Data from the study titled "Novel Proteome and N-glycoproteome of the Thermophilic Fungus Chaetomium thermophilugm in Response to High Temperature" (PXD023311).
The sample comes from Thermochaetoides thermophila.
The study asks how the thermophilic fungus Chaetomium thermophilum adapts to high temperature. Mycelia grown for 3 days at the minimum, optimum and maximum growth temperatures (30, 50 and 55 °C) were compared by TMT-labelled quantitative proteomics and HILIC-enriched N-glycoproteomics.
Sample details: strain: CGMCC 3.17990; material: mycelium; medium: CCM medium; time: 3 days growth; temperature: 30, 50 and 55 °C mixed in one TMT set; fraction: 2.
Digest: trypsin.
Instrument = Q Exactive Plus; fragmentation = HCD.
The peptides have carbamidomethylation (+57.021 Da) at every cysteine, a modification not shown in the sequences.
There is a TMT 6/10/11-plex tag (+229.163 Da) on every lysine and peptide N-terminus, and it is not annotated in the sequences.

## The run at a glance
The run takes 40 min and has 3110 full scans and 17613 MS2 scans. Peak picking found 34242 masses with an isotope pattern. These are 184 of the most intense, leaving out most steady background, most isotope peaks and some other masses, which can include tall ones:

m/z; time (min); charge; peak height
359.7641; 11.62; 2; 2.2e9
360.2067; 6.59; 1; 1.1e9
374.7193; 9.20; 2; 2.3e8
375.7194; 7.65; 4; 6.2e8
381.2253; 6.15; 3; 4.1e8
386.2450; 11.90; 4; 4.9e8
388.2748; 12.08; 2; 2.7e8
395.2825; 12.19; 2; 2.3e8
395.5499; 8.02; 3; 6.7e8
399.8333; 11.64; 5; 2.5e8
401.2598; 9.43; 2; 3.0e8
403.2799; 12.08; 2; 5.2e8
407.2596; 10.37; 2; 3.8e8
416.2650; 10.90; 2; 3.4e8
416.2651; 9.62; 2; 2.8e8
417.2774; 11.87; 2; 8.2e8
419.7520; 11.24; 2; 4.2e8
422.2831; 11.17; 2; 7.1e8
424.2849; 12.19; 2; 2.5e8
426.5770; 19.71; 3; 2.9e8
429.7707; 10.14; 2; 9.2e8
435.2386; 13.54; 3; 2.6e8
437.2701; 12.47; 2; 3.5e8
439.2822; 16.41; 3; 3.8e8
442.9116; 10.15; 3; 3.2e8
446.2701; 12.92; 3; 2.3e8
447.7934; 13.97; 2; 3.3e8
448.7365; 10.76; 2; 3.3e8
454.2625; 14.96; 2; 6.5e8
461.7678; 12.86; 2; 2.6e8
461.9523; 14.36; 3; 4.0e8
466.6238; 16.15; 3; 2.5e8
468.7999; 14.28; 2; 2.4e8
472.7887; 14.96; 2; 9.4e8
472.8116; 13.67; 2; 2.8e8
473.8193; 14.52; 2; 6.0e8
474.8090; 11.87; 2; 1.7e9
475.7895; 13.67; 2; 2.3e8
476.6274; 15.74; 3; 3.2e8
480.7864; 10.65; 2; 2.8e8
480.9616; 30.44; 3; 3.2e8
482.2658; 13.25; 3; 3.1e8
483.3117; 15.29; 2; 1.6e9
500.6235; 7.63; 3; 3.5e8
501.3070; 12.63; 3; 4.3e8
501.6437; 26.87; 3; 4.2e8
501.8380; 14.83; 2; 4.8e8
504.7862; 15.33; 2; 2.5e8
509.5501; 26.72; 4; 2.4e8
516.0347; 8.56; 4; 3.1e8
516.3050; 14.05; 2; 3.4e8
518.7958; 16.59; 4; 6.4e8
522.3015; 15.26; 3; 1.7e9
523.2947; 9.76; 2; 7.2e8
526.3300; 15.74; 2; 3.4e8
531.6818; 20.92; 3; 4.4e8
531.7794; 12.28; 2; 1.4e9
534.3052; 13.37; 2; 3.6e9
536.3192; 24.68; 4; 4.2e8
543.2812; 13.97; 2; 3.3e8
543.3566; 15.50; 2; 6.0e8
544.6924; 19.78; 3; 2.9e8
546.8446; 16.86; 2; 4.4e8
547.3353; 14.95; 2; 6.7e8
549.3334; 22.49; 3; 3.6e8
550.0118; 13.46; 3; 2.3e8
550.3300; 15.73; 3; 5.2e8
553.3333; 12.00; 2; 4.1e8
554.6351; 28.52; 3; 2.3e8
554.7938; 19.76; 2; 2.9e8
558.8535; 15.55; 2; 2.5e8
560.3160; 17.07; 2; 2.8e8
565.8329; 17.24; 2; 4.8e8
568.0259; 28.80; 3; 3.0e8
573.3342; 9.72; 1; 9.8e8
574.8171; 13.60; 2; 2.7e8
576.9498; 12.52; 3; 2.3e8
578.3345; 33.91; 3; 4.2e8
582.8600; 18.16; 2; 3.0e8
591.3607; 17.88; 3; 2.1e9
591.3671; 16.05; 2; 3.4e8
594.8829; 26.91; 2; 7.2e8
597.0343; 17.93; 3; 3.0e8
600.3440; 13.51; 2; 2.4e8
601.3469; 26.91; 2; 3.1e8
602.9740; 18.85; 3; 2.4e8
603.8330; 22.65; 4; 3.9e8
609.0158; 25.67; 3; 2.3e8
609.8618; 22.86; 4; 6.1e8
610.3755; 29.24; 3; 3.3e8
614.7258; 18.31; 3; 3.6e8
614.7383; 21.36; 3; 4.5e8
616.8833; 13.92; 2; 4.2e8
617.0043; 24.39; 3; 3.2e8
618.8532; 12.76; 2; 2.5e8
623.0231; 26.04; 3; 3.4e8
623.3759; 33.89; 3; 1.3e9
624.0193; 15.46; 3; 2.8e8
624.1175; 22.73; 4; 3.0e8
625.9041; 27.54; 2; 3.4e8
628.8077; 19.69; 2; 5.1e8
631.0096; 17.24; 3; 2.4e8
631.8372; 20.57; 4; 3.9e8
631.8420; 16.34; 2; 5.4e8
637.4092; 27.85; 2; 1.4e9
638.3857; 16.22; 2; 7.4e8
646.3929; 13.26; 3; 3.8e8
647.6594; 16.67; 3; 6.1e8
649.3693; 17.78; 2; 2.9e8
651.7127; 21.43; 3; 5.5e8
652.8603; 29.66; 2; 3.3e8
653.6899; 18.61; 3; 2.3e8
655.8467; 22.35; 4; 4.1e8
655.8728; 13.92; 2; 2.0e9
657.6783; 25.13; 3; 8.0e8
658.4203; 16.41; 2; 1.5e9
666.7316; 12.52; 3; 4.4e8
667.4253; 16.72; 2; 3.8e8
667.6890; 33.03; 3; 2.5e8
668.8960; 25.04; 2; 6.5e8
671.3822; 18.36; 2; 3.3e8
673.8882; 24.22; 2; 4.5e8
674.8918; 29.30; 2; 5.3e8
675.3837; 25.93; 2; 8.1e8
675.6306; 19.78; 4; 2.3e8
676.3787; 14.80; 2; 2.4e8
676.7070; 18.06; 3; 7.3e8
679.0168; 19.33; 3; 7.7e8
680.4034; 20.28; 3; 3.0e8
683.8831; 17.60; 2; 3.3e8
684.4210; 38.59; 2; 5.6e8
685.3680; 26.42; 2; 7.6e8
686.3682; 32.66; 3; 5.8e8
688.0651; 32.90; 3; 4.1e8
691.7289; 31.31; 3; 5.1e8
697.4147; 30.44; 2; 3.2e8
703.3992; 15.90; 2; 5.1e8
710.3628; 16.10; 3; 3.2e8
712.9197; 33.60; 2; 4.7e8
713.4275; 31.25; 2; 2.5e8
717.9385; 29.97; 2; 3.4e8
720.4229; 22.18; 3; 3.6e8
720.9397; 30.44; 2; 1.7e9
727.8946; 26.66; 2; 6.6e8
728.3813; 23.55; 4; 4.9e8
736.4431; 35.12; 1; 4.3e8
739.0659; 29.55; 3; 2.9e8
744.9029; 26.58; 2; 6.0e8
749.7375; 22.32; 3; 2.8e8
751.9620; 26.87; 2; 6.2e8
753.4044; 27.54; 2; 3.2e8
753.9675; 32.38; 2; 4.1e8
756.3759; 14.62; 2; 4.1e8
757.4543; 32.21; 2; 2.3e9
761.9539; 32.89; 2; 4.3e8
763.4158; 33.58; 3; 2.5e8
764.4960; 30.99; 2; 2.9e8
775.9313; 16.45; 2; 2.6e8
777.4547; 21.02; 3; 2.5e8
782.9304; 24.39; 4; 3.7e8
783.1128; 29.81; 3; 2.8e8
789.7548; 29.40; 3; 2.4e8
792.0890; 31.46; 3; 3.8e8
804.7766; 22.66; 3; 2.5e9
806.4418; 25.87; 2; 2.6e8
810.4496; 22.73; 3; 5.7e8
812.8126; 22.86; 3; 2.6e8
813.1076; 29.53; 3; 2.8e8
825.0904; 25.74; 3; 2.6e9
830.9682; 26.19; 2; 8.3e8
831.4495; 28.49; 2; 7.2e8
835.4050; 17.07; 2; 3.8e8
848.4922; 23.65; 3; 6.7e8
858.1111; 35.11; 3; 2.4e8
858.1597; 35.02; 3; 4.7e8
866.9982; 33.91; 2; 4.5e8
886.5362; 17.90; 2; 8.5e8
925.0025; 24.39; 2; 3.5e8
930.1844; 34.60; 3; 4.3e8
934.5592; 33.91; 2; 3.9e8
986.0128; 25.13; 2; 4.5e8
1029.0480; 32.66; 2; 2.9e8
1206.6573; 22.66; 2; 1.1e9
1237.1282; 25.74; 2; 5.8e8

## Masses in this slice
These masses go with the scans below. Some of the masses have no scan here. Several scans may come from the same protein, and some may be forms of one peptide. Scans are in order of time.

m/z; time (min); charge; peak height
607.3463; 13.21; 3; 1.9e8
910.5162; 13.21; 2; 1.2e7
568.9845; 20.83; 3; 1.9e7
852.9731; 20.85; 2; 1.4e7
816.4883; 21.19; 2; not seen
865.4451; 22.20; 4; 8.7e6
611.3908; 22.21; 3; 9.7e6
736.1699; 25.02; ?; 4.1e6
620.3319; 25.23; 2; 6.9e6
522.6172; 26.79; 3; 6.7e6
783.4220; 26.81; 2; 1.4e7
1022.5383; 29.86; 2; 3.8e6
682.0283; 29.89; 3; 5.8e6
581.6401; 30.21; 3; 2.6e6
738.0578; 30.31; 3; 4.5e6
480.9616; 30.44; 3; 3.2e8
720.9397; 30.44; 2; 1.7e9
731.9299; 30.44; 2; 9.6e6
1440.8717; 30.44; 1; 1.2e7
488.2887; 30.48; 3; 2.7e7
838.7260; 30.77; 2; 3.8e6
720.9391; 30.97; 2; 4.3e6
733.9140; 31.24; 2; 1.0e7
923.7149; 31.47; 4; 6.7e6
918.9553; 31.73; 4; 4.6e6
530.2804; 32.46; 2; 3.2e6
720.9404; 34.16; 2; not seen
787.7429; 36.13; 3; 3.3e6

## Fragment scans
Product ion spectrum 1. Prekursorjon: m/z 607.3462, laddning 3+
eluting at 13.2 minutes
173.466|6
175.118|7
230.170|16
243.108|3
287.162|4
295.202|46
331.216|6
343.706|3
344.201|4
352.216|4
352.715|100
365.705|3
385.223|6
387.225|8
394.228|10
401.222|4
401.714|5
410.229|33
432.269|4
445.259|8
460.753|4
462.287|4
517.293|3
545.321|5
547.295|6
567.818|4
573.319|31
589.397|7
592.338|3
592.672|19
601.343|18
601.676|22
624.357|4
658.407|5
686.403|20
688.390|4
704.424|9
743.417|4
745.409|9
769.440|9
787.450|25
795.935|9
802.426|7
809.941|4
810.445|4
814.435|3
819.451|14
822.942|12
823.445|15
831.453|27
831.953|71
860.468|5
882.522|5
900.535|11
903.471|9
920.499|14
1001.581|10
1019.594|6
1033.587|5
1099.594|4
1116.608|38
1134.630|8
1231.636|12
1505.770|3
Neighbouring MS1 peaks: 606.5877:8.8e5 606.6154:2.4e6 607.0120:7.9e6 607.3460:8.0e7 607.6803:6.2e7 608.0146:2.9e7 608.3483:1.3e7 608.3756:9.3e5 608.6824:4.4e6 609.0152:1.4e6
Putative peptide: TNQITITN[Deamidated]DKGR - confident, 99%
Protein: Heat shock protein 70-like protein (CTHT_0007430, G0RYP6, Chaetomium thermophilum)
Peak identities: {"y1+": 175.118, "y3+": 589.397, "y3++": 295.202, "y4+": 704.424, "y4++": 352.715, "y5+": 819.451, "y5++": 410.229, "y6+": 920.499, "y6++": 460.753, "y7+": 1033.587, "y7++": 517.293, "y8+": 1134.630, "y8++": 567.818, "y9++": 624.357, "y10++": 688.390, "y11++": 745.409, "b1+": 331.216, "b2+": 445.259, "b3+": 573.319, "b4+": 686.403, "b5+": 787.450, "b6+": 900.535, "b7+": 1001.581, "b8+": 1116.608, "b9+": 1231.636, "y4-NH3++": 344.201, "y5-NH3+": 802.426, "y5-H2O++": 401.222, "y5-NH3++": 401.714, "y6-NH3+": 903.471, "b5-H2O+": 769.440, "b6-H2O+": 882.522, "a3+": 545.321, "a4+": 658.407, "precursor-H2O+++": 601.343, "precursor-NH3+++": 601.676, "int NQ": 243.108, "tag ion": 230.170}

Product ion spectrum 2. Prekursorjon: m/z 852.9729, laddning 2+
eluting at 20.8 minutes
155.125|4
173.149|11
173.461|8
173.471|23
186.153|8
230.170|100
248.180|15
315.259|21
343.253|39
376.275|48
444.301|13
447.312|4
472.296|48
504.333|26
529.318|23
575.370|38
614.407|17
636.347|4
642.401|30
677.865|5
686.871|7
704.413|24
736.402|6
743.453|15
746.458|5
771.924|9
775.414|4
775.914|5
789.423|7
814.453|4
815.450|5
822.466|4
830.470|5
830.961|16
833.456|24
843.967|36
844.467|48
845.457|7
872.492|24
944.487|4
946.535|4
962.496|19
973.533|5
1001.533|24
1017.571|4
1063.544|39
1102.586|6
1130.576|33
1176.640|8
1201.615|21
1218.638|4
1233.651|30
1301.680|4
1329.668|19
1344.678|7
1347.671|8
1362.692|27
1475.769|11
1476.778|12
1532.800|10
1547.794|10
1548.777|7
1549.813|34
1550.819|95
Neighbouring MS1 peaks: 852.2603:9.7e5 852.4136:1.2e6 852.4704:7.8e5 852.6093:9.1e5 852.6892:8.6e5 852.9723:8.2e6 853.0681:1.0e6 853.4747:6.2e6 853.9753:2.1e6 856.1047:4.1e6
Putative peptide: LEGLTEEEAQK - confident, 99%
Protein: Major facilitator superfamily (MFS) profile domain-containing protein (CTHT_0000710, G0RYV5, Chaetomium thermophilum)
Peak identities: {"y1+": 376.275, "y2+": 504.333, "y3+": 575.370, "y4+": 704.413, "y5+": 833.456, "y6+": 962.496, "y7+": 1063.544, "y9+": 1233.651, "y10+": 1362.692, "b1+": 343.253, "b2+": 472.296, "b3+": 529.318, "b4+": 642.401, "b5+": 743.453, "b6+": 872.492, "b7+": 1001.533, "b8+": 1130.576, "b9+": 1201.615, "b10+": 1329.668, "y5-H2O+": 815.450, "y6-H2O+": 944.487, "y10-H2O+": 1344.678, "a1+": 315.259, "a2+": 444.301, "a4+": 614.407, "a7+": 973.533, "a8+": 1102.586, "a10+": 1301.680, "precursor-H2O++": 843.967, "precursor-NH3++": 844.467, "tag ion": 230.170}

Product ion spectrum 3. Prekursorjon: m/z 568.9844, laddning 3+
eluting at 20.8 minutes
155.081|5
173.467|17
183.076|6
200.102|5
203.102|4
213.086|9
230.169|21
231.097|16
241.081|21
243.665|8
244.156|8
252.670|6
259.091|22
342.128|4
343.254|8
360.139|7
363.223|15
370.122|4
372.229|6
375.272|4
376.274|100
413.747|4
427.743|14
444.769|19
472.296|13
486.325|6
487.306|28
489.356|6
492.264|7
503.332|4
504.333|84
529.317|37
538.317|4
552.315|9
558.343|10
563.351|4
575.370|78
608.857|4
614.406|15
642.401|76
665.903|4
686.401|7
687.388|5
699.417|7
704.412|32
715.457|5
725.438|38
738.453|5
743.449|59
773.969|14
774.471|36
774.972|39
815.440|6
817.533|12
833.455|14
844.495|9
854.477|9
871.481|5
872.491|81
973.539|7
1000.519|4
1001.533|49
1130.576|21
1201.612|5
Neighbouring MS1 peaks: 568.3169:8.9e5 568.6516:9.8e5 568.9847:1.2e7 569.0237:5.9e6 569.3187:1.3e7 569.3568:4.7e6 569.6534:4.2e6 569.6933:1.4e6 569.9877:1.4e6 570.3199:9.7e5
Same neutral mass as scan 2, in a different charge state and at about the same time. Shared peaks include that scan's b7+, b8+, b9+, y1+, y2+, y3+, y4+ and y5+.
Putative peptide: LEGLTEEEAQK - confident, 99%
Protein: Major facilitator superfamily (MFS) profile domain-containing protein (CTHT_0000710, G0RYV5, Chaetomium thermophilum)
Peak identities: {"y1+": 376.274, "y2+": 504.333, "y2++": 252.670, "y3+": 575.370, "y4+": 704.412, "y5+": 833.455, "b1+": 343.254, "b2+": 472.296, "b3+": 529.317, "b4+": 642.401, "b5+": 743.449, "b6+": 872.491, "b7+": 1001.533, "b8+": 1130.576, "b9+": 1201.612, "y2-H2O+": 486.325, "y2-NH3+": 487.306, "y2-NH3++": 244.156, "y3-NH3+": 558.343, "y4-H2O+": 686.401, "y4-NH3+": 687.388, "y5-H2O+": 815.440, "b5-H2O+": 725.438, "b6-H2O+": 854.477, "a4+": 614.406, "a5+": 715.457, "a6+": 844.495, "a7+": 973.539, "int AQ": 200.102, "int TE-CO": 203.102, "int TE-H2O": 213.086, "int TE": 231.097, "int EE-H2O": 241.081, "int EE": 259.091, "int TEE-H2O": 342.128, "int TEE": 360.139, "tag ion": 230.169}

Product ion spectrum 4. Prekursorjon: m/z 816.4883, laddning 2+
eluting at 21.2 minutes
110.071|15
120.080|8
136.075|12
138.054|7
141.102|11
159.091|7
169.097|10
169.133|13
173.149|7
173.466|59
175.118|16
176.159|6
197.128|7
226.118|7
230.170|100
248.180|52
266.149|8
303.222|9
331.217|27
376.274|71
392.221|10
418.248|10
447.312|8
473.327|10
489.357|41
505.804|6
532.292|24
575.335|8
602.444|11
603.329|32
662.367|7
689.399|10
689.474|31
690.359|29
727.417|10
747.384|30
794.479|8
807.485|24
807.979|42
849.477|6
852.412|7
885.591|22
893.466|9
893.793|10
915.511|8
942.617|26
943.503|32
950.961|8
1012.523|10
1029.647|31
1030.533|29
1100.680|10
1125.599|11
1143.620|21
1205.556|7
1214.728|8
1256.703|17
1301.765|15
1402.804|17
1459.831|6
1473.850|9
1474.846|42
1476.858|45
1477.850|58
Putative peptide: TSNASGPVSILK - confident, 99%
Protein: Uncharacterized protein (CTHT_0053480, G0SDY8, Chaetomium thermophilum)
Peak identities: {"y1+": 376.274, "y2+": 489.357, "y3+": 602.444, "y4+": 689.474, "y6+": 885.591, "y7+": 942.617, "y8+": 1029.647, "y9+": 1100.680, "y10+": 1214.728, "y11+": 1301.765, "b1+": 331.217, "b2+": 418.248, "b3+": 532.292, "b4+": 603.329, "b5+": 690.359, "b6+": 747.384, "b8+": 943.503, "b9+": 1030.533, "b10+": 1143.620, "b11+": 1256.703, "b9-H2O+": 1012.523, "b10-H2O+": 1125.599, "a1+": 303.222, "a4+": 575.335, "a5+": 662.367, "a8+": 915.511, "precursor-H2O++": 807.485, "precursor-NH3++": 807.979, "int PV-CO": 169.133, "int PV": 197.128, "tag ion": 230.170}

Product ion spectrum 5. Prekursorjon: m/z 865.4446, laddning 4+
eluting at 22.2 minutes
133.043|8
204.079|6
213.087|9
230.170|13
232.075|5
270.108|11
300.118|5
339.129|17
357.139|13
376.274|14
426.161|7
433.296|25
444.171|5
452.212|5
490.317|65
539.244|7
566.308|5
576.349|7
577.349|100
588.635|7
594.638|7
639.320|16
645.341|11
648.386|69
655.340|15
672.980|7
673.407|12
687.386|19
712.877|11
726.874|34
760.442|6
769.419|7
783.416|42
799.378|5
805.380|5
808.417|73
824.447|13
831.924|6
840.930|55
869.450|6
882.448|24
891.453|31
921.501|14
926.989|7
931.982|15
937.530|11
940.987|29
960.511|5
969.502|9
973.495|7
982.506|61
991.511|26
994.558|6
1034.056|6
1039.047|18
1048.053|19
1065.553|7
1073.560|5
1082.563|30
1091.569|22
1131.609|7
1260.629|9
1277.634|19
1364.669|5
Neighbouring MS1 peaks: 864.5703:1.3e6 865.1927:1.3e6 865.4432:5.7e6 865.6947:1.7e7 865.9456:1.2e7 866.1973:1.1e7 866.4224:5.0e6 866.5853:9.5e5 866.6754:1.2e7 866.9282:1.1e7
Putative peptide: LQTDHIGHTGYIN[Deamidated]TVTISPDGSLCASGGK - confident, 99%
Protein: Putative guanine nucleotide-binding protein (CTHT_0047160, G0S9U0, Chaetomium thermophilum)
Peak identities: {"y1+": 376.274, "y2+": 433.296, "y3+": 490.317, "y4+": 577.349, "y5+": 648.386, "y6+": 808.417, "y7+": 921.501, "y9+": 1065.553, "y11+": 1277.634, "y11++": 639.320, "y12+": 1364.669, "b4+": 687.386, "b5+": 824.447, "b6+": 937.530, "b7+": 994.558, "b8+": 1131.609, "b8++": 566.308, "b10++": 645.341, "b11++": 726.874, "b12++": 783.416, "b13++": 840.930, "b14++": 891.453, "b14+++": 594.638, "b15++": 940.987, "b16++": 991.511, "b17++": 1048.053, "b18++": 1091.569, "b13-H2O++": 831.924, "b14-H2O++": 882.448, "b15-H2O++": 931.982, "b16-H2O++": 982.506, "b17-H2O++": 1039.047, "b18-H2O++": 1082.563, "int CA-CO": 204.079, "int PD": 213.087, "int CA": 232.075, "int PDG": 270.108, "int SPD": 300.118, "int SPDG": 357.139, "Imm-C(cam)": 133.043, "tag ion": 230.170}

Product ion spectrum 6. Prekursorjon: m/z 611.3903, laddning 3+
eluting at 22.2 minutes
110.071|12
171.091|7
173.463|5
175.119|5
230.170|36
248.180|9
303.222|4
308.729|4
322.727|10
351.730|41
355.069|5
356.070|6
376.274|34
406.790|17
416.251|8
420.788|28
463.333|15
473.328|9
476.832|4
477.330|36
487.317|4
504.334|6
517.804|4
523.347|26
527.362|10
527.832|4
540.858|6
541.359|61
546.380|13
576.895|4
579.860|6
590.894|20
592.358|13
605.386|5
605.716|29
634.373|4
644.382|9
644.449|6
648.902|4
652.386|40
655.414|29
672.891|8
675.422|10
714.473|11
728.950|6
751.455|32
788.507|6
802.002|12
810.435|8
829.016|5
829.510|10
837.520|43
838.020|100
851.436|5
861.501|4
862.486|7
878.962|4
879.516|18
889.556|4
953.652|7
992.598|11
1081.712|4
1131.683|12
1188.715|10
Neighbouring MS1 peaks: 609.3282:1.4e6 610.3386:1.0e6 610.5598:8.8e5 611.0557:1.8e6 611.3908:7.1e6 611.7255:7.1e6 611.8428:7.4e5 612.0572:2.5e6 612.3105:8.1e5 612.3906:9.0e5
Putative peptide: GKPVIQVEFK - confident, 99%
Protein: Heat shock protein 70-like protein (CTHT_0007430, G0RYP6, Chaetomium thermophilum)
Peak identities: {"y1+": 376.274, "y2+": 523.347, "y3+": 652.386, "y4+": 751.455, "y5+": 879.516, "y6+": 992.598, "y8+": 1188.715, "b2+": 644.449, "b2++": 322.727, "b4++": 420.788, "b5+": 953.652, "b5++": 477.330, "b6+": 1081.712, "b6++": 541.359, "b7++": 590.894, "b8++": 655.414, "b9++": 728.950, "y3-H2O+": 634.373, "y5-H2O+": 861.501, "y5-NH3+": 862.486, "precursor-H2O+++": 605.386, "precursor-NH3+++": 605.716, "tag ion": 230.170}

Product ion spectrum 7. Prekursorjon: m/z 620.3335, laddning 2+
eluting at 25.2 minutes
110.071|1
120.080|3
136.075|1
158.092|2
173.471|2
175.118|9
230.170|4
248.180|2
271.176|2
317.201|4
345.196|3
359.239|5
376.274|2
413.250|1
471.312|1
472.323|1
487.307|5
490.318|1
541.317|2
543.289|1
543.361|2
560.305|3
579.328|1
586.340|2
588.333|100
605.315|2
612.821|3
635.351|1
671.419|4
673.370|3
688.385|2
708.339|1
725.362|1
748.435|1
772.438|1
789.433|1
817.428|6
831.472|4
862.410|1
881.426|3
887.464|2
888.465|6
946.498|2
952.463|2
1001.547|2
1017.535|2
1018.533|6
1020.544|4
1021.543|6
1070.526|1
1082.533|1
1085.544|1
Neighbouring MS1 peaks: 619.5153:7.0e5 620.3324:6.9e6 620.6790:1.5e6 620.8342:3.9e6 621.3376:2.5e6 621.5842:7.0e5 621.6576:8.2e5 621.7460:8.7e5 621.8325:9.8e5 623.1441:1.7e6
Putative peptide: DM[Oxidation]IFEALR - confident, 99%
Protein: Phosphotransferase (CTHT_0014980, G0S1V6, Chaetomium thermophilum)
Peak identities: {"y1+": 175.118, "y3+": 359.239, "y5+": 635.351, "y6+": 748.435, "b1+": 345.196, "b3+": 605.315, "b5+": 881.426, "b6+": 952.463, "y1-NH3+": 158.092, "y2-NH3+": 271.176, "y7-CH4SO+": 831.472, "b3-CH4SO+": 541.317, "b4-CH4SO+": 688.385, "b5-CH4SO+": 817.428, "b6-CH4SO+": 888.465, "b7-CH4SO+": 1001.547, "a1+": 317.201, "precursor-CH4SO++": 588.333, "Imm-F": 120.080, "tag ion": 230.170}

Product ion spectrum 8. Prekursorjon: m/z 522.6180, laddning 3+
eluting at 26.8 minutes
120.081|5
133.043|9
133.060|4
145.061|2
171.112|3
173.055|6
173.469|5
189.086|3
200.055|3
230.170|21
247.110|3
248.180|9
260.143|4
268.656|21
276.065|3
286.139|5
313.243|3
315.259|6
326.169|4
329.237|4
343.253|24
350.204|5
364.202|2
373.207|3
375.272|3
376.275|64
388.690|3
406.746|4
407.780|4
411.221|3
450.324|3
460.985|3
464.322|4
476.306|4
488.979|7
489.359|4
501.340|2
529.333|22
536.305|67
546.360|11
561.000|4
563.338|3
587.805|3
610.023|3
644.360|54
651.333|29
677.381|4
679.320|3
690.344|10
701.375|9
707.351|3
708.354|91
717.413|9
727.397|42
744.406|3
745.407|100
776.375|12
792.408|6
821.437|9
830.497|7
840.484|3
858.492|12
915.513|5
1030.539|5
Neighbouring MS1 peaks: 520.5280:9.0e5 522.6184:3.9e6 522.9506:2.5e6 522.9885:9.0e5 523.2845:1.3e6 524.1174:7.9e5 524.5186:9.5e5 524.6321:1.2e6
Putative peptide: LWN[Deamidated]TLGDCK - confident, 99%
Protein: Putative guanine nucleotide-binding protein (CTHT_0047160, G0S9U0, Chaetomium thermophilum)
Peak identities: {"y1+": 376.275, "y2+": 536.305, "y2++": 268.656, "y3+": 651.333, "y3++": 326.169, "y4+": 708.354, "y5+": 821.437, "y5++": 411.221, "b1+": 343.253, "b2+": 529.333, "b3+": 644.360, "b4+": 745.407, "b5+": 858.492, "b6+": 915.513, "b7+": 1030.539, "y2-NH3++": 260.143, "y4-H2O+": 690.344, "b4-H2O+": 727.397, "b5-H2O+": 840.484, "a1+": 315.259, "a2+": 501.340, "a4+": 717.413, "a5+": 830.497, "int GD-CO": 145.061, "int LG": 171.112, "int GD": 173.055, "int DC": 276.065, "int LGD": 286.139, "Imm-C(cam)": 133.043, "tag ion": 230.170}

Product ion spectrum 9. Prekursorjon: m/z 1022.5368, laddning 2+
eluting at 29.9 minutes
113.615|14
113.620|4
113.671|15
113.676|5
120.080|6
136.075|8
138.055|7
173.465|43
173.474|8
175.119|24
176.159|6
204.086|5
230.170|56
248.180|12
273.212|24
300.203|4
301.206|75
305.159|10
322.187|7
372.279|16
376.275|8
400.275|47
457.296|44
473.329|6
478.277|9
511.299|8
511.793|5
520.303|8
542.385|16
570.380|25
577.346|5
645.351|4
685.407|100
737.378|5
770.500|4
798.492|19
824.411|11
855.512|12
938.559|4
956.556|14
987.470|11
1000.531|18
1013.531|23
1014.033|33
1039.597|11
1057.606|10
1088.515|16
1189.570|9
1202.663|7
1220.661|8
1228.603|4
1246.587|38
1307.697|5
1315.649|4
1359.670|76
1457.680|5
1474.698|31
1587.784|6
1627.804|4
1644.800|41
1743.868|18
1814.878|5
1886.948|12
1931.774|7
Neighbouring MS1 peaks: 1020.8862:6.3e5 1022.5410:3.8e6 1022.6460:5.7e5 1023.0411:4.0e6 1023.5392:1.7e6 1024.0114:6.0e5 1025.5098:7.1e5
Putative peptide: AVGIDLGTTYSCVGVFR - confident, 99%
Protein: Heat shock protein 70-like protein (CTHT_0007430, G0RYP6, Chaetomium thermophilum)
Peak identities: {"y1+": 175.119, "y2+": 322.187, "y4+": 478.277, "y5+": 577.346, "y6+": 737.378, "y7+": 824.411, "y8+": 987.470, "y9+": 1088.515, "y10+": 1189.570, "y11+": 1246.587, "y12+": 1359.670, "y13+": 1474.698, "y14+": 1587.784, "y15+": 1644.800, "y16+": 1743.868, "b1+": 301.206, "b2+": 400.275, "b3+": 457.296, "b4+": 570.380, "b5+": 685.407, "b6+": 798.492, "b7+": 855.512, "b8+": 956.556, "b9+": 1057.606, "b10+": 1220.661, "b11+": 1307.697, "y2-NH3+": 305.159, "y13-NH3+": 1457.680, "b9-H2O+": 1039.597, "b10-H2O+": 1202.663, "a1+": 273.212, "a2+": 372.279, "a4+": 542.385, "a6+": 770.500, "precursor-H2O++": 1013.531, "precursor-NH3++": 1014.033, "Imm-F": 120.080, "Imm-Y": 136.075, "tag ion": 230.170}

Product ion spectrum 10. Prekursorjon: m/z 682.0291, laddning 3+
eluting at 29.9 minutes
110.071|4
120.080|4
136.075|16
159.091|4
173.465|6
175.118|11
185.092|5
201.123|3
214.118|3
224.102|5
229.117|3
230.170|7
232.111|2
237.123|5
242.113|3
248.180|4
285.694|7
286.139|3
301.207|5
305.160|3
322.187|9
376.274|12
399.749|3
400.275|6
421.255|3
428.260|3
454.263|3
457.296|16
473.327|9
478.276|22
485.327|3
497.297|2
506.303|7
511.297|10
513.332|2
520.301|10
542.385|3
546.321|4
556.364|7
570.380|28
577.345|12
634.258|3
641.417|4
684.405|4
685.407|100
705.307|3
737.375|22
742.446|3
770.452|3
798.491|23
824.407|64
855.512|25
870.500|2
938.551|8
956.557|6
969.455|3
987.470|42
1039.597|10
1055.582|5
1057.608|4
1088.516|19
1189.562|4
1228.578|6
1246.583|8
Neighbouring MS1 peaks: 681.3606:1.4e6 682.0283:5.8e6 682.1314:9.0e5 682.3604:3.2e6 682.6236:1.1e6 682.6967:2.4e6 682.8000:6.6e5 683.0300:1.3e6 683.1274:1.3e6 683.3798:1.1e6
Same neutral mass as scan 9, at another charge and at about the same time. The peaks in common include scan 9's y4+, y5+, y6+, y7+, y8+, y9+, y10+ and y11+.
Putative peptide: AVGIDLGTTYSCVGVFR - confident, 99%
Protein: Heat shock protein 70-like protein (CTHT_0007430, G0RYP6, Chaetomium thermophilum)
Peak identities: {"y1+": 175.118, "y2+": 322.187, "y3+": 421.255, "y4+": 478.276, "y5+": 577.345, "y6+": 737.375, "y7+": 824.407, "y8+": 987.470, "y9+": 1088.516, "y10+": 1189.562, "y11+": 1246.583, "b1+": 301.207, "b2+": 400.275, "b3+": 457.296, "b4+": 570.380, "b5+": 685.407, "b6+": 798.491, "b7+": 855.512, "b8+": 956.557, "b9+": 1057.608, "y2-NH3+": 305.160, "y8-H2O+": 969.455, "y11-H2O+": 1228.578, "b8-H2O+": 938.551, "b9-H2O+": 1039.597, "a4+": 542.385, "int ID-CO": 201.123, "int ID": 229.117, "int GID": 286.139, "Imm-F": 120.080, "Imm-Y": 136.075, "tag ion": 230.170}

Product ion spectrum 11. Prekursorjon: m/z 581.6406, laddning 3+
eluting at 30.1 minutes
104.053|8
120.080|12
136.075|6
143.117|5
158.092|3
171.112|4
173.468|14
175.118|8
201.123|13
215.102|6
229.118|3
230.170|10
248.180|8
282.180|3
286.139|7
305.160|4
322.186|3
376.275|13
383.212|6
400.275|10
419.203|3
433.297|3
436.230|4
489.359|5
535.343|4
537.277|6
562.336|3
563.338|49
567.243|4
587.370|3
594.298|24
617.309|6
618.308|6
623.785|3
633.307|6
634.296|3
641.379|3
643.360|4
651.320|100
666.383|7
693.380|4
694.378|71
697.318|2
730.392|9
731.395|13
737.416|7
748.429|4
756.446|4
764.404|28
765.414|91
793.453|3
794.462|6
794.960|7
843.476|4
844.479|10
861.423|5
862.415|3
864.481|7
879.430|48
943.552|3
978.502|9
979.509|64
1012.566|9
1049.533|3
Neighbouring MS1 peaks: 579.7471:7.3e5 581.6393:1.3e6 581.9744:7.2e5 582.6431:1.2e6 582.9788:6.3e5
Putative peptide: GLYMAVDLGGTNFR - confident, 99%
Protein: Phosphotransferase (CTHT_0014980, G0S1V6, Chaetomium thermophilum)
Peak identities: {"y1+": 175.118, "y2+": 322.186, "y3+": 436.230, "y4+": 537.277, "y5+": 594.298, "y6+": 651.320, "y7+": 764.404, "y8+": 879.430, "y9+": 978.502, "y10+": 1049.533, "b2+": 400.275, "b3+": 563.338, "b4+": 694.378, "b5+": 765.414, "b6+": 864.481, "b7+": 979.509, "y1-NH3+": 158.092, "y2-NH3+": 305.160, "y3-NH3+": 419.203, "y6-H2O+": 633.307, "y6-NH3+": 634.296, "y8-H2O+": 861.423, "a3+": 535.343, "a4+": 666.383, "a5+": 737.416, "int AV-CO": 143.117, "int AV": 171.112, "int DL-CO": 201.123, "int VD": 215.102, "int DL": 229.118, "int AVD": 286.139, "Imm-M": 104.053, "Imm-F": 120.080, "Imm-Y": 136.075, "tag ion": 230.170}

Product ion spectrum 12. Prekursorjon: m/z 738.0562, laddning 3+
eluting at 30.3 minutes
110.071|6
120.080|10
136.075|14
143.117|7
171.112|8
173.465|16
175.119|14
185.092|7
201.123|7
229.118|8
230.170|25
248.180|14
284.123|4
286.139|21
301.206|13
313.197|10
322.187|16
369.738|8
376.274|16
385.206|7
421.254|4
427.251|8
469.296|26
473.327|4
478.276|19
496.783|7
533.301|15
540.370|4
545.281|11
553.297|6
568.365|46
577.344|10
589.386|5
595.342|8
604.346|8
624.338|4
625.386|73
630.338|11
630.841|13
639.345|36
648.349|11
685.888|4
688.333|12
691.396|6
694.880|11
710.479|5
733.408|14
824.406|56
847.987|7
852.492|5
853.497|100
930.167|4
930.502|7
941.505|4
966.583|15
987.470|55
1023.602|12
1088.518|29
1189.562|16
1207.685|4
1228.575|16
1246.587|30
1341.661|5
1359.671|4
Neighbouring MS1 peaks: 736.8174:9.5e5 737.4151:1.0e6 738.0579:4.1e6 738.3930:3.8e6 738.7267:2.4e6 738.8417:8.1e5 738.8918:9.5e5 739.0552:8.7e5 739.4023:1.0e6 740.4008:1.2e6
Relative to scan 10, the neutral mass is about 168.08 Da heavier. The peaks in common include that scan's y3+, y4+, y5+, y7+, y8+, y9+, y10+ and y11+. Shifted by that mass: that scan's b2+ to 568.365 (b4+ here), b3+ to 625.386 (b5+ here), b5+ to 853.497 (b7+ here), b6+ to 966.583 (b8+ here), b7+ to 1023.602 (b9+ here).
Putative peptide: APAVGIDLGTTYSCVGVFR - confident, 99%
Protein: Heat shock protein 70-like protein (CTHT_0007430, G0RYP6, Chaetomium thermophilum)
Peak identities: {"y1+": 175.119, "y2+": 322.187, "y3+": 421.254, "y4+": 478.276, "y5+": 577.344, "y7+": 824.406, "y8+": 987.470, "y9+": 1088.518, "y10+": 1189.562, "y11+": 1246.587, "y12+": 1359.671, "b1+": 301.206, "b3+": 469.296, "b4+": 568.365, "b5+": 625.386, "b7+": 853.497, "b8+": 966.583, "b9+": 1023.602, "y11-H2O+": 1228.575, "y12-H2O+": 1341.661, "b11-H2O+": 1207.685, "a4+": 540.370, "int AV-CO": 143.117, "int AV": 171.112, "int ID-CO": 201.123, "int ID": 229.118, "int GID": 286.139, "int VGID": 385.206, "int PAVGID": 553.297, "Imm-F": 120.080, "Imm-Y": 136.075, "tag ion": 230.170}

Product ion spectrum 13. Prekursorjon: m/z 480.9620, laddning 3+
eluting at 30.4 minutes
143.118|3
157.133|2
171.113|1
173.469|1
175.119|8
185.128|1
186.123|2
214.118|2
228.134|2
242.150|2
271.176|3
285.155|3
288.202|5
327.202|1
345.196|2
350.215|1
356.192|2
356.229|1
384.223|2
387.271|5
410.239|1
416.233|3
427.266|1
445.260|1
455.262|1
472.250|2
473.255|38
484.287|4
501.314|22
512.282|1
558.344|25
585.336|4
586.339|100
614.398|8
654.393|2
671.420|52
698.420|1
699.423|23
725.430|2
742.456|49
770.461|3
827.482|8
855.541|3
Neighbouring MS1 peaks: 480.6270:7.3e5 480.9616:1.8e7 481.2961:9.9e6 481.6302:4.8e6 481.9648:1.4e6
Putative peptide: DAGLIAGLNVLR - confident, 99%
Protein: Heat shock protein 70-like protein (CTHT_0007430, G0RYP6, Chaetomium thermophilum)
Peak identities: {"y1+": 175.119, "y2+": 288.202, "y3+": 387.271, "y4+": 501.314, "y5+": 614.398, "y6+": 671.420, "y7+": 742.456, "y8+": 855.541, "b1+": 345.196, "b2+": 416.233, "b3+": 473.255, "b4+": 586.339, "b5+": 699.423, "b6+": 770.461, "b7+": 827.482, "y2-NH3+": 271.176, "y4-NH3+": 484.287, "y6-NH3+": 654.393, "y7-NH3+": 725.430, "a3+": 445.260, "a4+": 558.344, "int GL-CO": 143.118, "int IA-CO": 157.133, "int GL": 171.113, "int IA": 185.128, "int NV-CO": 186.123, "int NV": 214.118, "int LN": 228.134, "int AGL": 242.150, "int GLN": 285.155, "int LNV": 327.202, "int AGLN": 356.192, "int GLNV": 384.223}

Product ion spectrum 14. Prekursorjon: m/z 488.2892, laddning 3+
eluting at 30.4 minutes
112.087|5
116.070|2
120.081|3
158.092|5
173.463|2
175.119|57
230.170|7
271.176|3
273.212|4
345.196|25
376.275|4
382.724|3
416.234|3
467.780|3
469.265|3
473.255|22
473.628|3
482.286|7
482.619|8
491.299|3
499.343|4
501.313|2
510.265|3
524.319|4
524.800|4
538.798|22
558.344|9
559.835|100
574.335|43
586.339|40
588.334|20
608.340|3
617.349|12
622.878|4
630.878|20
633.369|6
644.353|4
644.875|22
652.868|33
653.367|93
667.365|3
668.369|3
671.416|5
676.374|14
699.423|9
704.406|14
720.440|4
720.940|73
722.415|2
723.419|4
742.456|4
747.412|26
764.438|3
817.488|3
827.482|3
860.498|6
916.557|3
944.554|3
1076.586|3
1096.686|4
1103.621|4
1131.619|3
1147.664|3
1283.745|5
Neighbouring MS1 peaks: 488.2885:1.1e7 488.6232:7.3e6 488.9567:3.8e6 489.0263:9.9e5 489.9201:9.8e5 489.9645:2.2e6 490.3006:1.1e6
Putative peptide: unassigned

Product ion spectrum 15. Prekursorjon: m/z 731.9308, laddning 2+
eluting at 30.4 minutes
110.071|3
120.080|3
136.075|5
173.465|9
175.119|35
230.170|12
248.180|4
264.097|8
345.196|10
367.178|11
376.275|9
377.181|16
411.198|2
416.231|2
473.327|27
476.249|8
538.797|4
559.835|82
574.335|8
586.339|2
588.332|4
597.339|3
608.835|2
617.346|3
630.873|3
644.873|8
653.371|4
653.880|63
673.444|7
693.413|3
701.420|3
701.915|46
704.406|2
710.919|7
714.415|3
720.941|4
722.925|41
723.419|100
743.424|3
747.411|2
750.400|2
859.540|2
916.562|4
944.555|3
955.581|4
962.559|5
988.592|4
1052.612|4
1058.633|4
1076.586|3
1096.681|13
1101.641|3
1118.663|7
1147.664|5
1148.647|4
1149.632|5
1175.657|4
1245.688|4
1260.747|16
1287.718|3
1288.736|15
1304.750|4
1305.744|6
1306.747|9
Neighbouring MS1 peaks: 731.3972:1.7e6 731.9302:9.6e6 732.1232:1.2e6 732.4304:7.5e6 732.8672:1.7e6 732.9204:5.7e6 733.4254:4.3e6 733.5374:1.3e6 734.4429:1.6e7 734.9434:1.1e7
Putative peptide: not identified

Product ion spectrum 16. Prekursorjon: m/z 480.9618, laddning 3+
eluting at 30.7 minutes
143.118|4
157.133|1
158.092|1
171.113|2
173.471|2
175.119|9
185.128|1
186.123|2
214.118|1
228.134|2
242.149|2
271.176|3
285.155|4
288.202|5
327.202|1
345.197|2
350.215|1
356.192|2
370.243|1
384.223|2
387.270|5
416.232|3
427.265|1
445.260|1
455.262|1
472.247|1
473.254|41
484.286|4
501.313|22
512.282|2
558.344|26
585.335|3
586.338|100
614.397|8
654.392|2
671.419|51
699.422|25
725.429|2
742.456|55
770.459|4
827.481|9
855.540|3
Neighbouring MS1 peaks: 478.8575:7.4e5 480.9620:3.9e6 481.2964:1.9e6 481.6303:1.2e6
The same precursor as scan 13 and at about the same time. The peaks in common include that scan's y1+, y2+, y3+, y4+, y5+, y6+, y7+ and y8+.
Putative peptide: DAGLIAGLNVLR - confident, 99%
Protein: Heat shock protein 70-like protein (CTHT_0007430, G0RYP6, Chaetomium thermophilum)
Peak identities: {"y1+": 175.119, "y2+": 288.202, "y3+": 387.270, "y4+": 501.313, "y5+": 614.397, "y6+": 671.419, "y7+": 742.456, "y8+": 855.540, "b1+": 345.197, "b2+": 416.232, "b3+": 473.254, "b4+": 586.338, "b5+": 699.422, "b6+": 770.459, "b7+": 827.481, "y1-NH3+": 158.092, "y2-NH3+": 271.176, "y3-NH3+": 370.243, "y4-NH3+": 484.286, "y6-NH3+": 654.392, "y7-NH3+": 725.429, "a3+": 445.260, "a4+": 558.344, "int GL-CO": 143.118, "int IA-CO": 157.133, "int GL": 171.113, "int IA": 185.128, "int NV-CO": 186.123, "int NV": 214.118, "int LN": 228.134, "int AGL": 242.149, "int GLN": 285.155, "int LNV": 327.202, "int AGLN": 356.192, "int GLNV": 384.223}

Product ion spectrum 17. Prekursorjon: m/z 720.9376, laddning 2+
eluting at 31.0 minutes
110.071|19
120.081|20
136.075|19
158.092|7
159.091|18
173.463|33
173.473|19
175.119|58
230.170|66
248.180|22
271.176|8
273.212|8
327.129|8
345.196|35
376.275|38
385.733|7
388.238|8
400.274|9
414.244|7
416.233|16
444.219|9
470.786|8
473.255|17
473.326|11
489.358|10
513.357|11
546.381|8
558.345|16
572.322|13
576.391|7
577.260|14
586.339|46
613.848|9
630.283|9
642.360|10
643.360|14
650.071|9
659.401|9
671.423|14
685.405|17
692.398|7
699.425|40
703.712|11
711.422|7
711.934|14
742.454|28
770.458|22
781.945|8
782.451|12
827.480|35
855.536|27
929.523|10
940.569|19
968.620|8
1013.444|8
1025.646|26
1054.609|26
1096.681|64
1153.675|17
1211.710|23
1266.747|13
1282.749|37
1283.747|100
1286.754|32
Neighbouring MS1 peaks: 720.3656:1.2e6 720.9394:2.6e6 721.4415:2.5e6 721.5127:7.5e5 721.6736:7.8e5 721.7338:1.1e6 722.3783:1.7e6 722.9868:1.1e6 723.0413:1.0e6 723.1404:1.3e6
Same neutral mass as scan 16, at another charge and at about the same time. Recurring here: scan 16's b4+, b5+, b6+, b7+, y1+, y6+, y7+ and y8+.
Putative peptide: DAGLIAGLNVLR - confident, 99%
Protein: Heat shock protein 70-like protein (CTHT_0007430, G0RYP6, Chaetomium thermophilum)
Peak identities: {"y1+": 175.119, "y6+": 671.423, "y7+": 742.454, "y8+": 855.536, "y9+": 968.620, "y10+": 1025.646, "y11+": 1096.681, "b1+": 345.196, "b2+": 416.233, "b3+": 473.255, "b4+": 586.339, "b5+": 699.425, "b6+": 770.458, "b7+": 827.480, "b8+": 940.569, "b9+": 1054.609, "b10+": 1153.675, "b11+": 1266.747, "y1-NH3+": 158.092, "y2-NH3+": 271.176, "a2+": 388.238, "a4+": 558.345, "precursor-H2O++": 711.934, "tag ion": 230.170}

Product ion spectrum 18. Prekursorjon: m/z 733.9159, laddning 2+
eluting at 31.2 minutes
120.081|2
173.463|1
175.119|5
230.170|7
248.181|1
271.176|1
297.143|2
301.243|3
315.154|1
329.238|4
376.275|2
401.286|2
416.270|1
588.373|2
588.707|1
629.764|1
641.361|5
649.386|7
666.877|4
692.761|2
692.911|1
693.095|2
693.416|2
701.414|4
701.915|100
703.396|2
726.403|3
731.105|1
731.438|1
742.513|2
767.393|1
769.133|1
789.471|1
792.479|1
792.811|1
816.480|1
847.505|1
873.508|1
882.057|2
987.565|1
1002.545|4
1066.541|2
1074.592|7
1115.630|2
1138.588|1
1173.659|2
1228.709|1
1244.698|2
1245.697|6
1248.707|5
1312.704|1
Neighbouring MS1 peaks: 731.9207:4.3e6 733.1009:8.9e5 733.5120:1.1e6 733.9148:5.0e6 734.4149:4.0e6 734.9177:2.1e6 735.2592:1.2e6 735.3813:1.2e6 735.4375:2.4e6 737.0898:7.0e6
Putative peptide: VSGM[Oxidation]FLGEILR - probable, 90%
Protein: Phosphotransferase (CTHT_0014980, G0S1V6, Chaetomium thermophilum)
Peak identities: {"y1+": 175.119, "y3+": 401.286, "y7+": 847.505, "y10+": 1138.588, "b1+": 329.238, "b2+": 416.270, "b5+": 767.393, "b8+": 1066.541, "y2-NH3+": 271.176, "y9-CH4SO+": 987.565, "y10-CH4SO+": 1074.592, "b5-CH4SO+": 703.396, "b6-CH4SO+": 816.480, "b8-CH4SO+": 1002.545, "b9-CH4SO+": 1115.630, "b10-CH4SO+": 1228.709, "a1+": 301.243, "precursor-CH4SO++": 701.915, "Imm-F": 120.081, "tag ion": 230.170}

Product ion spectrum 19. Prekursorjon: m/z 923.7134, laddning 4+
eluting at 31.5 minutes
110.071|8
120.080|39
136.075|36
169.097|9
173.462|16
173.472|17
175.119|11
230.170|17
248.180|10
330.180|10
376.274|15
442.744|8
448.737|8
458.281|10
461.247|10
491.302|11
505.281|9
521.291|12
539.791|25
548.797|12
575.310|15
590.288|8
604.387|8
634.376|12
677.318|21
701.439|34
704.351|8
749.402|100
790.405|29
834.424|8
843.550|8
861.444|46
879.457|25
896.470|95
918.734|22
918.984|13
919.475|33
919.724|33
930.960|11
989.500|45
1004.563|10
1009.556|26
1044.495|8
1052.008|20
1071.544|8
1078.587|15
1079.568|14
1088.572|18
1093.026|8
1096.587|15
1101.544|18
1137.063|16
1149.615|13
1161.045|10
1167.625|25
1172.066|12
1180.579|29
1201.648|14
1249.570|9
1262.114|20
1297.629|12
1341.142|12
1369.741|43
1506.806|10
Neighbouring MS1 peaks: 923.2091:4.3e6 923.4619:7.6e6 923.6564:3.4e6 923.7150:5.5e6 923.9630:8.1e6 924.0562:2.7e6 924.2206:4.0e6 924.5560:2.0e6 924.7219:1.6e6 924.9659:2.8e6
Putative peptide: QYLDFLSAYSAVNQGHCHPALVQALSEQASR via the M+2 peak - confident, 99%
Protein: Ornithine aminotransferase (CTHT_0070940, G0SFI4, Chaetomium thermophilum)
Peak identities: {"y1+": 175.119, "y4+": 461.247, "y5+": 590.288, "y6+": 677.318, "y7+": 790.405, "y8+": 861.444, "y9+": 989.500, "y10+": 1088.572, "y11+": 1201.648, "y13+": 1369.741, "y14+": 1506.806, "y17++": 930.960, "y19++": 1052.008, "y20++": 1101.544, "y21++": 1137.063, "y22++": 1180.579, "y23++": 1262.114, "y24++": 1297.629, "y25++": 1341.142, "b2+": 521.291, "b3+": 634.376, "b4+": 749.402, "b5+": 896.470, "b6+": 1009.556, "b7+": 1096.587, "b8+": 1167.625, "b18++": 1161.045, "y10-NH3+": 1071.544, "y20-NH3++": 1093.026, "y22-NH3++": 1172.066, "b7-NH3+": 1079.568, "b8-H2O+": 1149.615, "int PA": 169.097, "Imm-H": 110.071, "Imm-F": 120.080, "Imm-Y": 136.075, "tag ion": 230.170}

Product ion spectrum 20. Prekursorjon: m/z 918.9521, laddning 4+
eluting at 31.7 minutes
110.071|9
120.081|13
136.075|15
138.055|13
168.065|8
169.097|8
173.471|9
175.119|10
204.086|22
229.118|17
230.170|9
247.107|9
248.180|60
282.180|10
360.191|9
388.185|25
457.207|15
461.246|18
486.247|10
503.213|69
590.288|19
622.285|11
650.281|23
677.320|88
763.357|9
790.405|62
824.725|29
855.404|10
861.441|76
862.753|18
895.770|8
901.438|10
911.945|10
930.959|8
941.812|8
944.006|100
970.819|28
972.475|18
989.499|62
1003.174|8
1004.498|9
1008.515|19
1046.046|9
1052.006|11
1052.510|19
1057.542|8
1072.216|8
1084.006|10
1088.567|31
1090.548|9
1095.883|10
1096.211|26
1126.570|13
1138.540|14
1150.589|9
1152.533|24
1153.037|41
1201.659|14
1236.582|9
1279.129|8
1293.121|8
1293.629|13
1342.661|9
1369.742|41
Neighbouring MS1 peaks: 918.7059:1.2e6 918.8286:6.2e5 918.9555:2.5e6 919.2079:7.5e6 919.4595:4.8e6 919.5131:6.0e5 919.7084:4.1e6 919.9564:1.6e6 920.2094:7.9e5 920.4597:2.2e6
Putative peptide: Q[Ammonia-loss]YLDFLSAYSAVNQGHCHPALVQALSEQASR - unlikely, 25%
Protein: Ornithine aminotransferase (CTHT_0070940, G0SFI4, Chaetomium thermophilum), if the peptide is right
Peak identities: {"y1+": 175.119, "y4+": 461.246, "y5+": 590.288, "y6+": 677.320, "y7+": 790.405, "y8+": 861.441, "y9+": 989.499, "y10+": 1088.567, "y11+": 1201.659, "y13+": 1369.742, "y17++": 930.959, "y19++": 1052.006, "b8+": 1150.589, "b17++": 1084.006, "b18++": 1152.533, "b20++": 1236.582, "b20+++": 824.725, "b21++": 1293.121, "b22++": 1342.661, "y9-NH3+": 972.475, "int PA": 169.097, "int LD": 229.118, "int PAL": 282.180, "Imm-H": 110.071, "Imm-F": 120.081, "Imm-Y": 136.075, "tag ion": 230.170, "y19++ 13C": 1052.510, "b18++ 13C": 1153.037, "b21++ 13C": 1293.629}

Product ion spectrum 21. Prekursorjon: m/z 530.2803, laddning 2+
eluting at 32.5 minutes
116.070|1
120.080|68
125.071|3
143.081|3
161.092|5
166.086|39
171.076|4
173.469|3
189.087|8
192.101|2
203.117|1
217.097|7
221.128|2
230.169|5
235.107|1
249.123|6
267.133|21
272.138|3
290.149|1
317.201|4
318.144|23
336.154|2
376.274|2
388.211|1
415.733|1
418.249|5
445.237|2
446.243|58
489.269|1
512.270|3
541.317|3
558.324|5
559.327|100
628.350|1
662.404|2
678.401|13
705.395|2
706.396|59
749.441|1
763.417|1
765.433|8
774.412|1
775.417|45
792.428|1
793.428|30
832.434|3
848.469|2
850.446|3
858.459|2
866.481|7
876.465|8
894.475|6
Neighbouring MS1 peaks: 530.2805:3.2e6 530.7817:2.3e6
Putative peptide: SEIFSTF - confident, 99%
Protein: Heat shock protein 70-like protein (CTHT_0007430, G0RYP6, Chaetomium thermophilum)
Peak identities: {"y1+": 166.086, "y2+": 267.133, "b1+": 317.201, "b2+": 446.243, "b3+": 559.327, "b4+": 706.396, "b5+": 793.428, "b6+": 894.475, "y2-H2O+": 249.123, "y3-H2O+": 336.154, "b3-H2O+": 541.317, "b5-H2O+": 775.417, "b6-H2O+": 876.465, "a2+": 418.249, "a4+": 678.401, "a5+": 765.433, "a6+": 866.481, "int ST-CO": 161.092, "int ST-H2O": 171.076, "int ST": 189.087, "int FS-H2O": 217.097, "int FS": 235.107, "Imm-F": 120.080, "tag ion": 230.169}

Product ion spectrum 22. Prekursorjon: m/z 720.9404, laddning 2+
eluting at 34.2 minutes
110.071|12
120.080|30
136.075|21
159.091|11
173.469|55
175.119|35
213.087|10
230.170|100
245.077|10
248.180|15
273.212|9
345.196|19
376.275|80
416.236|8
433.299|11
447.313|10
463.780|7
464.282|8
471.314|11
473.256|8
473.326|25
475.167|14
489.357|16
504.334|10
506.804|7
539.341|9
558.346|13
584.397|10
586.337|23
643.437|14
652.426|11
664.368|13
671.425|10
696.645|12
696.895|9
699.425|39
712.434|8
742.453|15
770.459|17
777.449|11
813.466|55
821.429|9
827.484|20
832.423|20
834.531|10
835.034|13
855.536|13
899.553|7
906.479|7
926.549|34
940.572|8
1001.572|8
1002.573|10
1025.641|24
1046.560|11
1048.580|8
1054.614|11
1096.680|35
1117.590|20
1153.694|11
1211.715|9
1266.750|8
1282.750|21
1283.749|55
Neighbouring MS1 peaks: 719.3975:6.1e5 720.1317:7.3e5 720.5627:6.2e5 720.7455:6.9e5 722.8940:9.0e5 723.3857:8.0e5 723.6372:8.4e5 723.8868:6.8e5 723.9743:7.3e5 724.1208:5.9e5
The same neutral mass as scan 13, in a different charge state, but 4 min later. The peaks in common include that scan's b4+, b5+, b6+, b7+, y1+, y6+, y7+ and y8+.
Putative peptide: DAGLIAGLNVLR - confident, 99%
Protein: Heat shock protein 70-like protein (CTHT_0007430, G0RYP6, Chaetomium thermophilum)
Peak identities: {"y1+": 175.119, "y6+": 671.425, "y7+": 742.453, "y8+": 855.536, "y10+": 1025.641, "y11+": 1096.680, "b1+": 345.196, "b2+": 416.236, "b3+": 473.256, "b4+": 586.337, "b5+": 699.425, "b6+": 770.459, "b7+": 827.484, "b8+": 940.572, "b9+": 1054.614, "b10+": 1153.694, "b11+": 1266.750, "a4+": 558.346, "precursor-NH3++": 712.434, "tag ion": 230.170}

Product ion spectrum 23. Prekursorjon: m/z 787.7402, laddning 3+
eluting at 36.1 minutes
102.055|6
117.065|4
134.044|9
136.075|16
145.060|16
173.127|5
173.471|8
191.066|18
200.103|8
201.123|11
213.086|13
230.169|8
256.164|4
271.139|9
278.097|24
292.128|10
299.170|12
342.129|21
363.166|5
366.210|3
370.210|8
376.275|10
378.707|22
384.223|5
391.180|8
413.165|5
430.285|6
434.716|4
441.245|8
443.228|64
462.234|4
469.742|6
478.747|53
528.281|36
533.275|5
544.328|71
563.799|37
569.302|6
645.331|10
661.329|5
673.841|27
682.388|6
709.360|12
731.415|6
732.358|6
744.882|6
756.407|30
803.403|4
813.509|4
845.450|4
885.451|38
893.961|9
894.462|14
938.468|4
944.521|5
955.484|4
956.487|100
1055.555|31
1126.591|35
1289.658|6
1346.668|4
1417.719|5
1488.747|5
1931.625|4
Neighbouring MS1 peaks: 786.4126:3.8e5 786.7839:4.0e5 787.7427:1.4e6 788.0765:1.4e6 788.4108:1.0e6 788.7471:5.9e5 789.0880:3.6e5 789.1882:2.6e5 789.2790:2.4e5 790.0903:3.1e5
Putative peptide: SINPDEAVAYGAAVQAAILSGD - confident, 99%
Protein: Heat shock protein 70-like protein (CTHT_0007430, G0RYP6, Chaetomium thermophilum)
Peak identities: {"y1+": 134.044, "y2+": 191.066, "y3+": 278.097, "y4+": 391.180, "b2+": 430.285, "b3+": 544.328, "b5+": 756.407, "b6+": 885.451, "b7+": 956.487, "b8+": 1055.555, "b9+": 1126.591, "b10+": 1289.658, "b11+": 1346.668, "b12+": 1417.719, "b13+": 1488.747, "b7-H2O+": 938.468, "int SG-CO": 117.065, "int SG": 145.060, "int LS-CO": 173.127, "int QA": 200.103, "int LS": 201.123, "int PD": 213.086, "int AAI": 256.164, "int QAA": 271.139, "int AYG": 292.128, "int AVQ": 299.170, "int PDE": 342.129, "int AYGA": 363.166, "int AAVQ": 370.210, "int QAAI": 384.223, "int PDEA": 413.165, "Imm-E": 102.055, "Imm-Y": 136.075, "tag ion": 230.169}

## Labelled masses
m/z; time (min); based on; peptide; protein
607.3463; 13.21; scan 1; TNQITITN[Deamidated]DKGR; Heat shock protein 70-like protein (G0RYP6)
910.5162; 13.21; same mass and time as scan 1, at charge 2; TNQITITN[Deamidated]DKGR; Heat shock protein 70-like protein (G0RYP6)
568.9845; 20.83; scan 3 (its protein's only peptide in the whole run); LEGLTEEEAQK; Major facilitator superfamily (MFS) profile domain-containing protein (G0RYV5) (rests on one peptide)
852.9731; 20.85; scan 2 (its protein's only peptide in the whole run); LEGLTEEEAQK; Major facilitator superfamily (MFS) profile domain-containing protein (G0RYV5) (rests on one peptide)
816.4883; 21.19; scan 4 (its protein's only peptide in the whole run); TSNASGPVSILK; Uncharacterized protein (G0SDY8) (rests on one peptide)
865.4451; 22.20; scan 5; LQTDHIGHTGYIN[Deamidated]TVTISPDGSLCASGGK; Putative guanine nucleotide-binding protein (G0S9U0)
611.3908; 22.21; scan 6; GKPVIQVEFK; Heat shock protein 70-like protein (G0RYP6)
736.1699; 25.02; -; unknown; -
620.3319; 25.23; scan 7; DM[Oxidation]IFEALR; Phosphotransferase (G0S1V6)
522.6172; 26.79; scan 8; LWN[Deamidated]TLGDCK; Putative guanine nucleotide-binding protein (G0S9U0)
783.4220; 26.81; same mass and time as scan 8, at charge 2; LWN[Deamidated]TLGDCK; Putative guanine nucleotide-binding protein (G0S9U0)
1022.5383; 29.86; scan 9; AVGIDLGTTYSCVGVFR; Heat shock protein 70-like protein (G0RYP6)
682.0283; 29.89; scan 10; AVGIDLGTTYSCVGVFR; Heat shock protein 70-like protein (G0RYP6)
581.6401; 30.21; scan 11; GLYMAVDLGGTNFR; Phosphotransferase (G0S1V6)
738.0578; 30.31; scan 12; APAVGIDLGTTYSCVGVFR; Heat shock protein 70-like protein (G0RYP6)
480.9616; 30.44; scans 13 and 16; DAGLIAGLNVLR; Heat shock protein 70-like protein (G0RYP6)
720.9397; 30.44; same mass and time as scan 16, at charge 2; DAGLIAGLNVLR; Heat shock protein 70-like protein (G0RYP6)
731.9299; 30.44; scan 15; unknown; -
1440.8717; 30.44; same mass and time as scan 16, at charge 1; DAGLIAGLNVLR; Heat shock protein 70-like protein (G0RYP6)
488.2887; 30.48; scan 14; unknown; -
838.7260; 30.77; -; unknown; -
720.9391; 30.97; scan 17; DAGLIAGLNVLR; Heat shock protein 70-like protein (G0RYP6)
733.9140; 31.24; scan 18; VSGM[Oxidation]FLGEILR; Phosphotransferase (G0S1V6)
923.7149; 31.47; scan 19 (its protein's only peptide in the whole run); QYLDFLSAYSAVNQGHCHPALVQALSEQASR via the M+2 peak; Ornithine aminotransferase (G0SFI4) (rests on one peptide)
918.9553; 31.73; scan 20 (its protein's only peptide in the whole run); Q[Ammonia-loss]YLDFLSAYSAVNQGHCHPALVQALSEQASR (only a guess); Ornithine aminotransferase (G0SFI4), if the peptide is right (rests on one peptide)
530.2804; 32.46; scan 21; SEIFSTF; Heat shock protein 70-like protein (G0RYP6)
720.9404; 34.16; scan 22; DAGLIAGLNVLR; Heat shock protein 70-like protein (G0RYP6)
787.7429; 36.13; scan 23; SINPDEAVAYGAAVQAAILSGD; Heat shock protein 70-like protein (G0RYP6)

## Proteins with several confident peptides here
- Scans 1, 6, 9, 10, 12, 13, 16, 17, 21, 22 and 23: 7 peptides of Heat shock protein 70-like protein (CTHT_0007430, G0RYP6, Chaetomium thermophilum). These scans cover residues 2-20, 97-106, 158-169, 360-381, 424-430 and 497-508 of its 649 residues.
- Scans 5 and 8: 2 peptides of Putative guanine nucleotide-binding protein (CTHT_0047160, G0S9U0, Chaetomium thermophilum). These scans cover residues 131-139 and 184-212 of its 316 residues.
- Scans 7, 11 and 18: 3 peptides of Phosphotransferase (CTHT_0014980, G0S1V6, Chaetomium thermophilum). These scans cover residues 60-73, 304-314 and 453-460 of its 547 residues.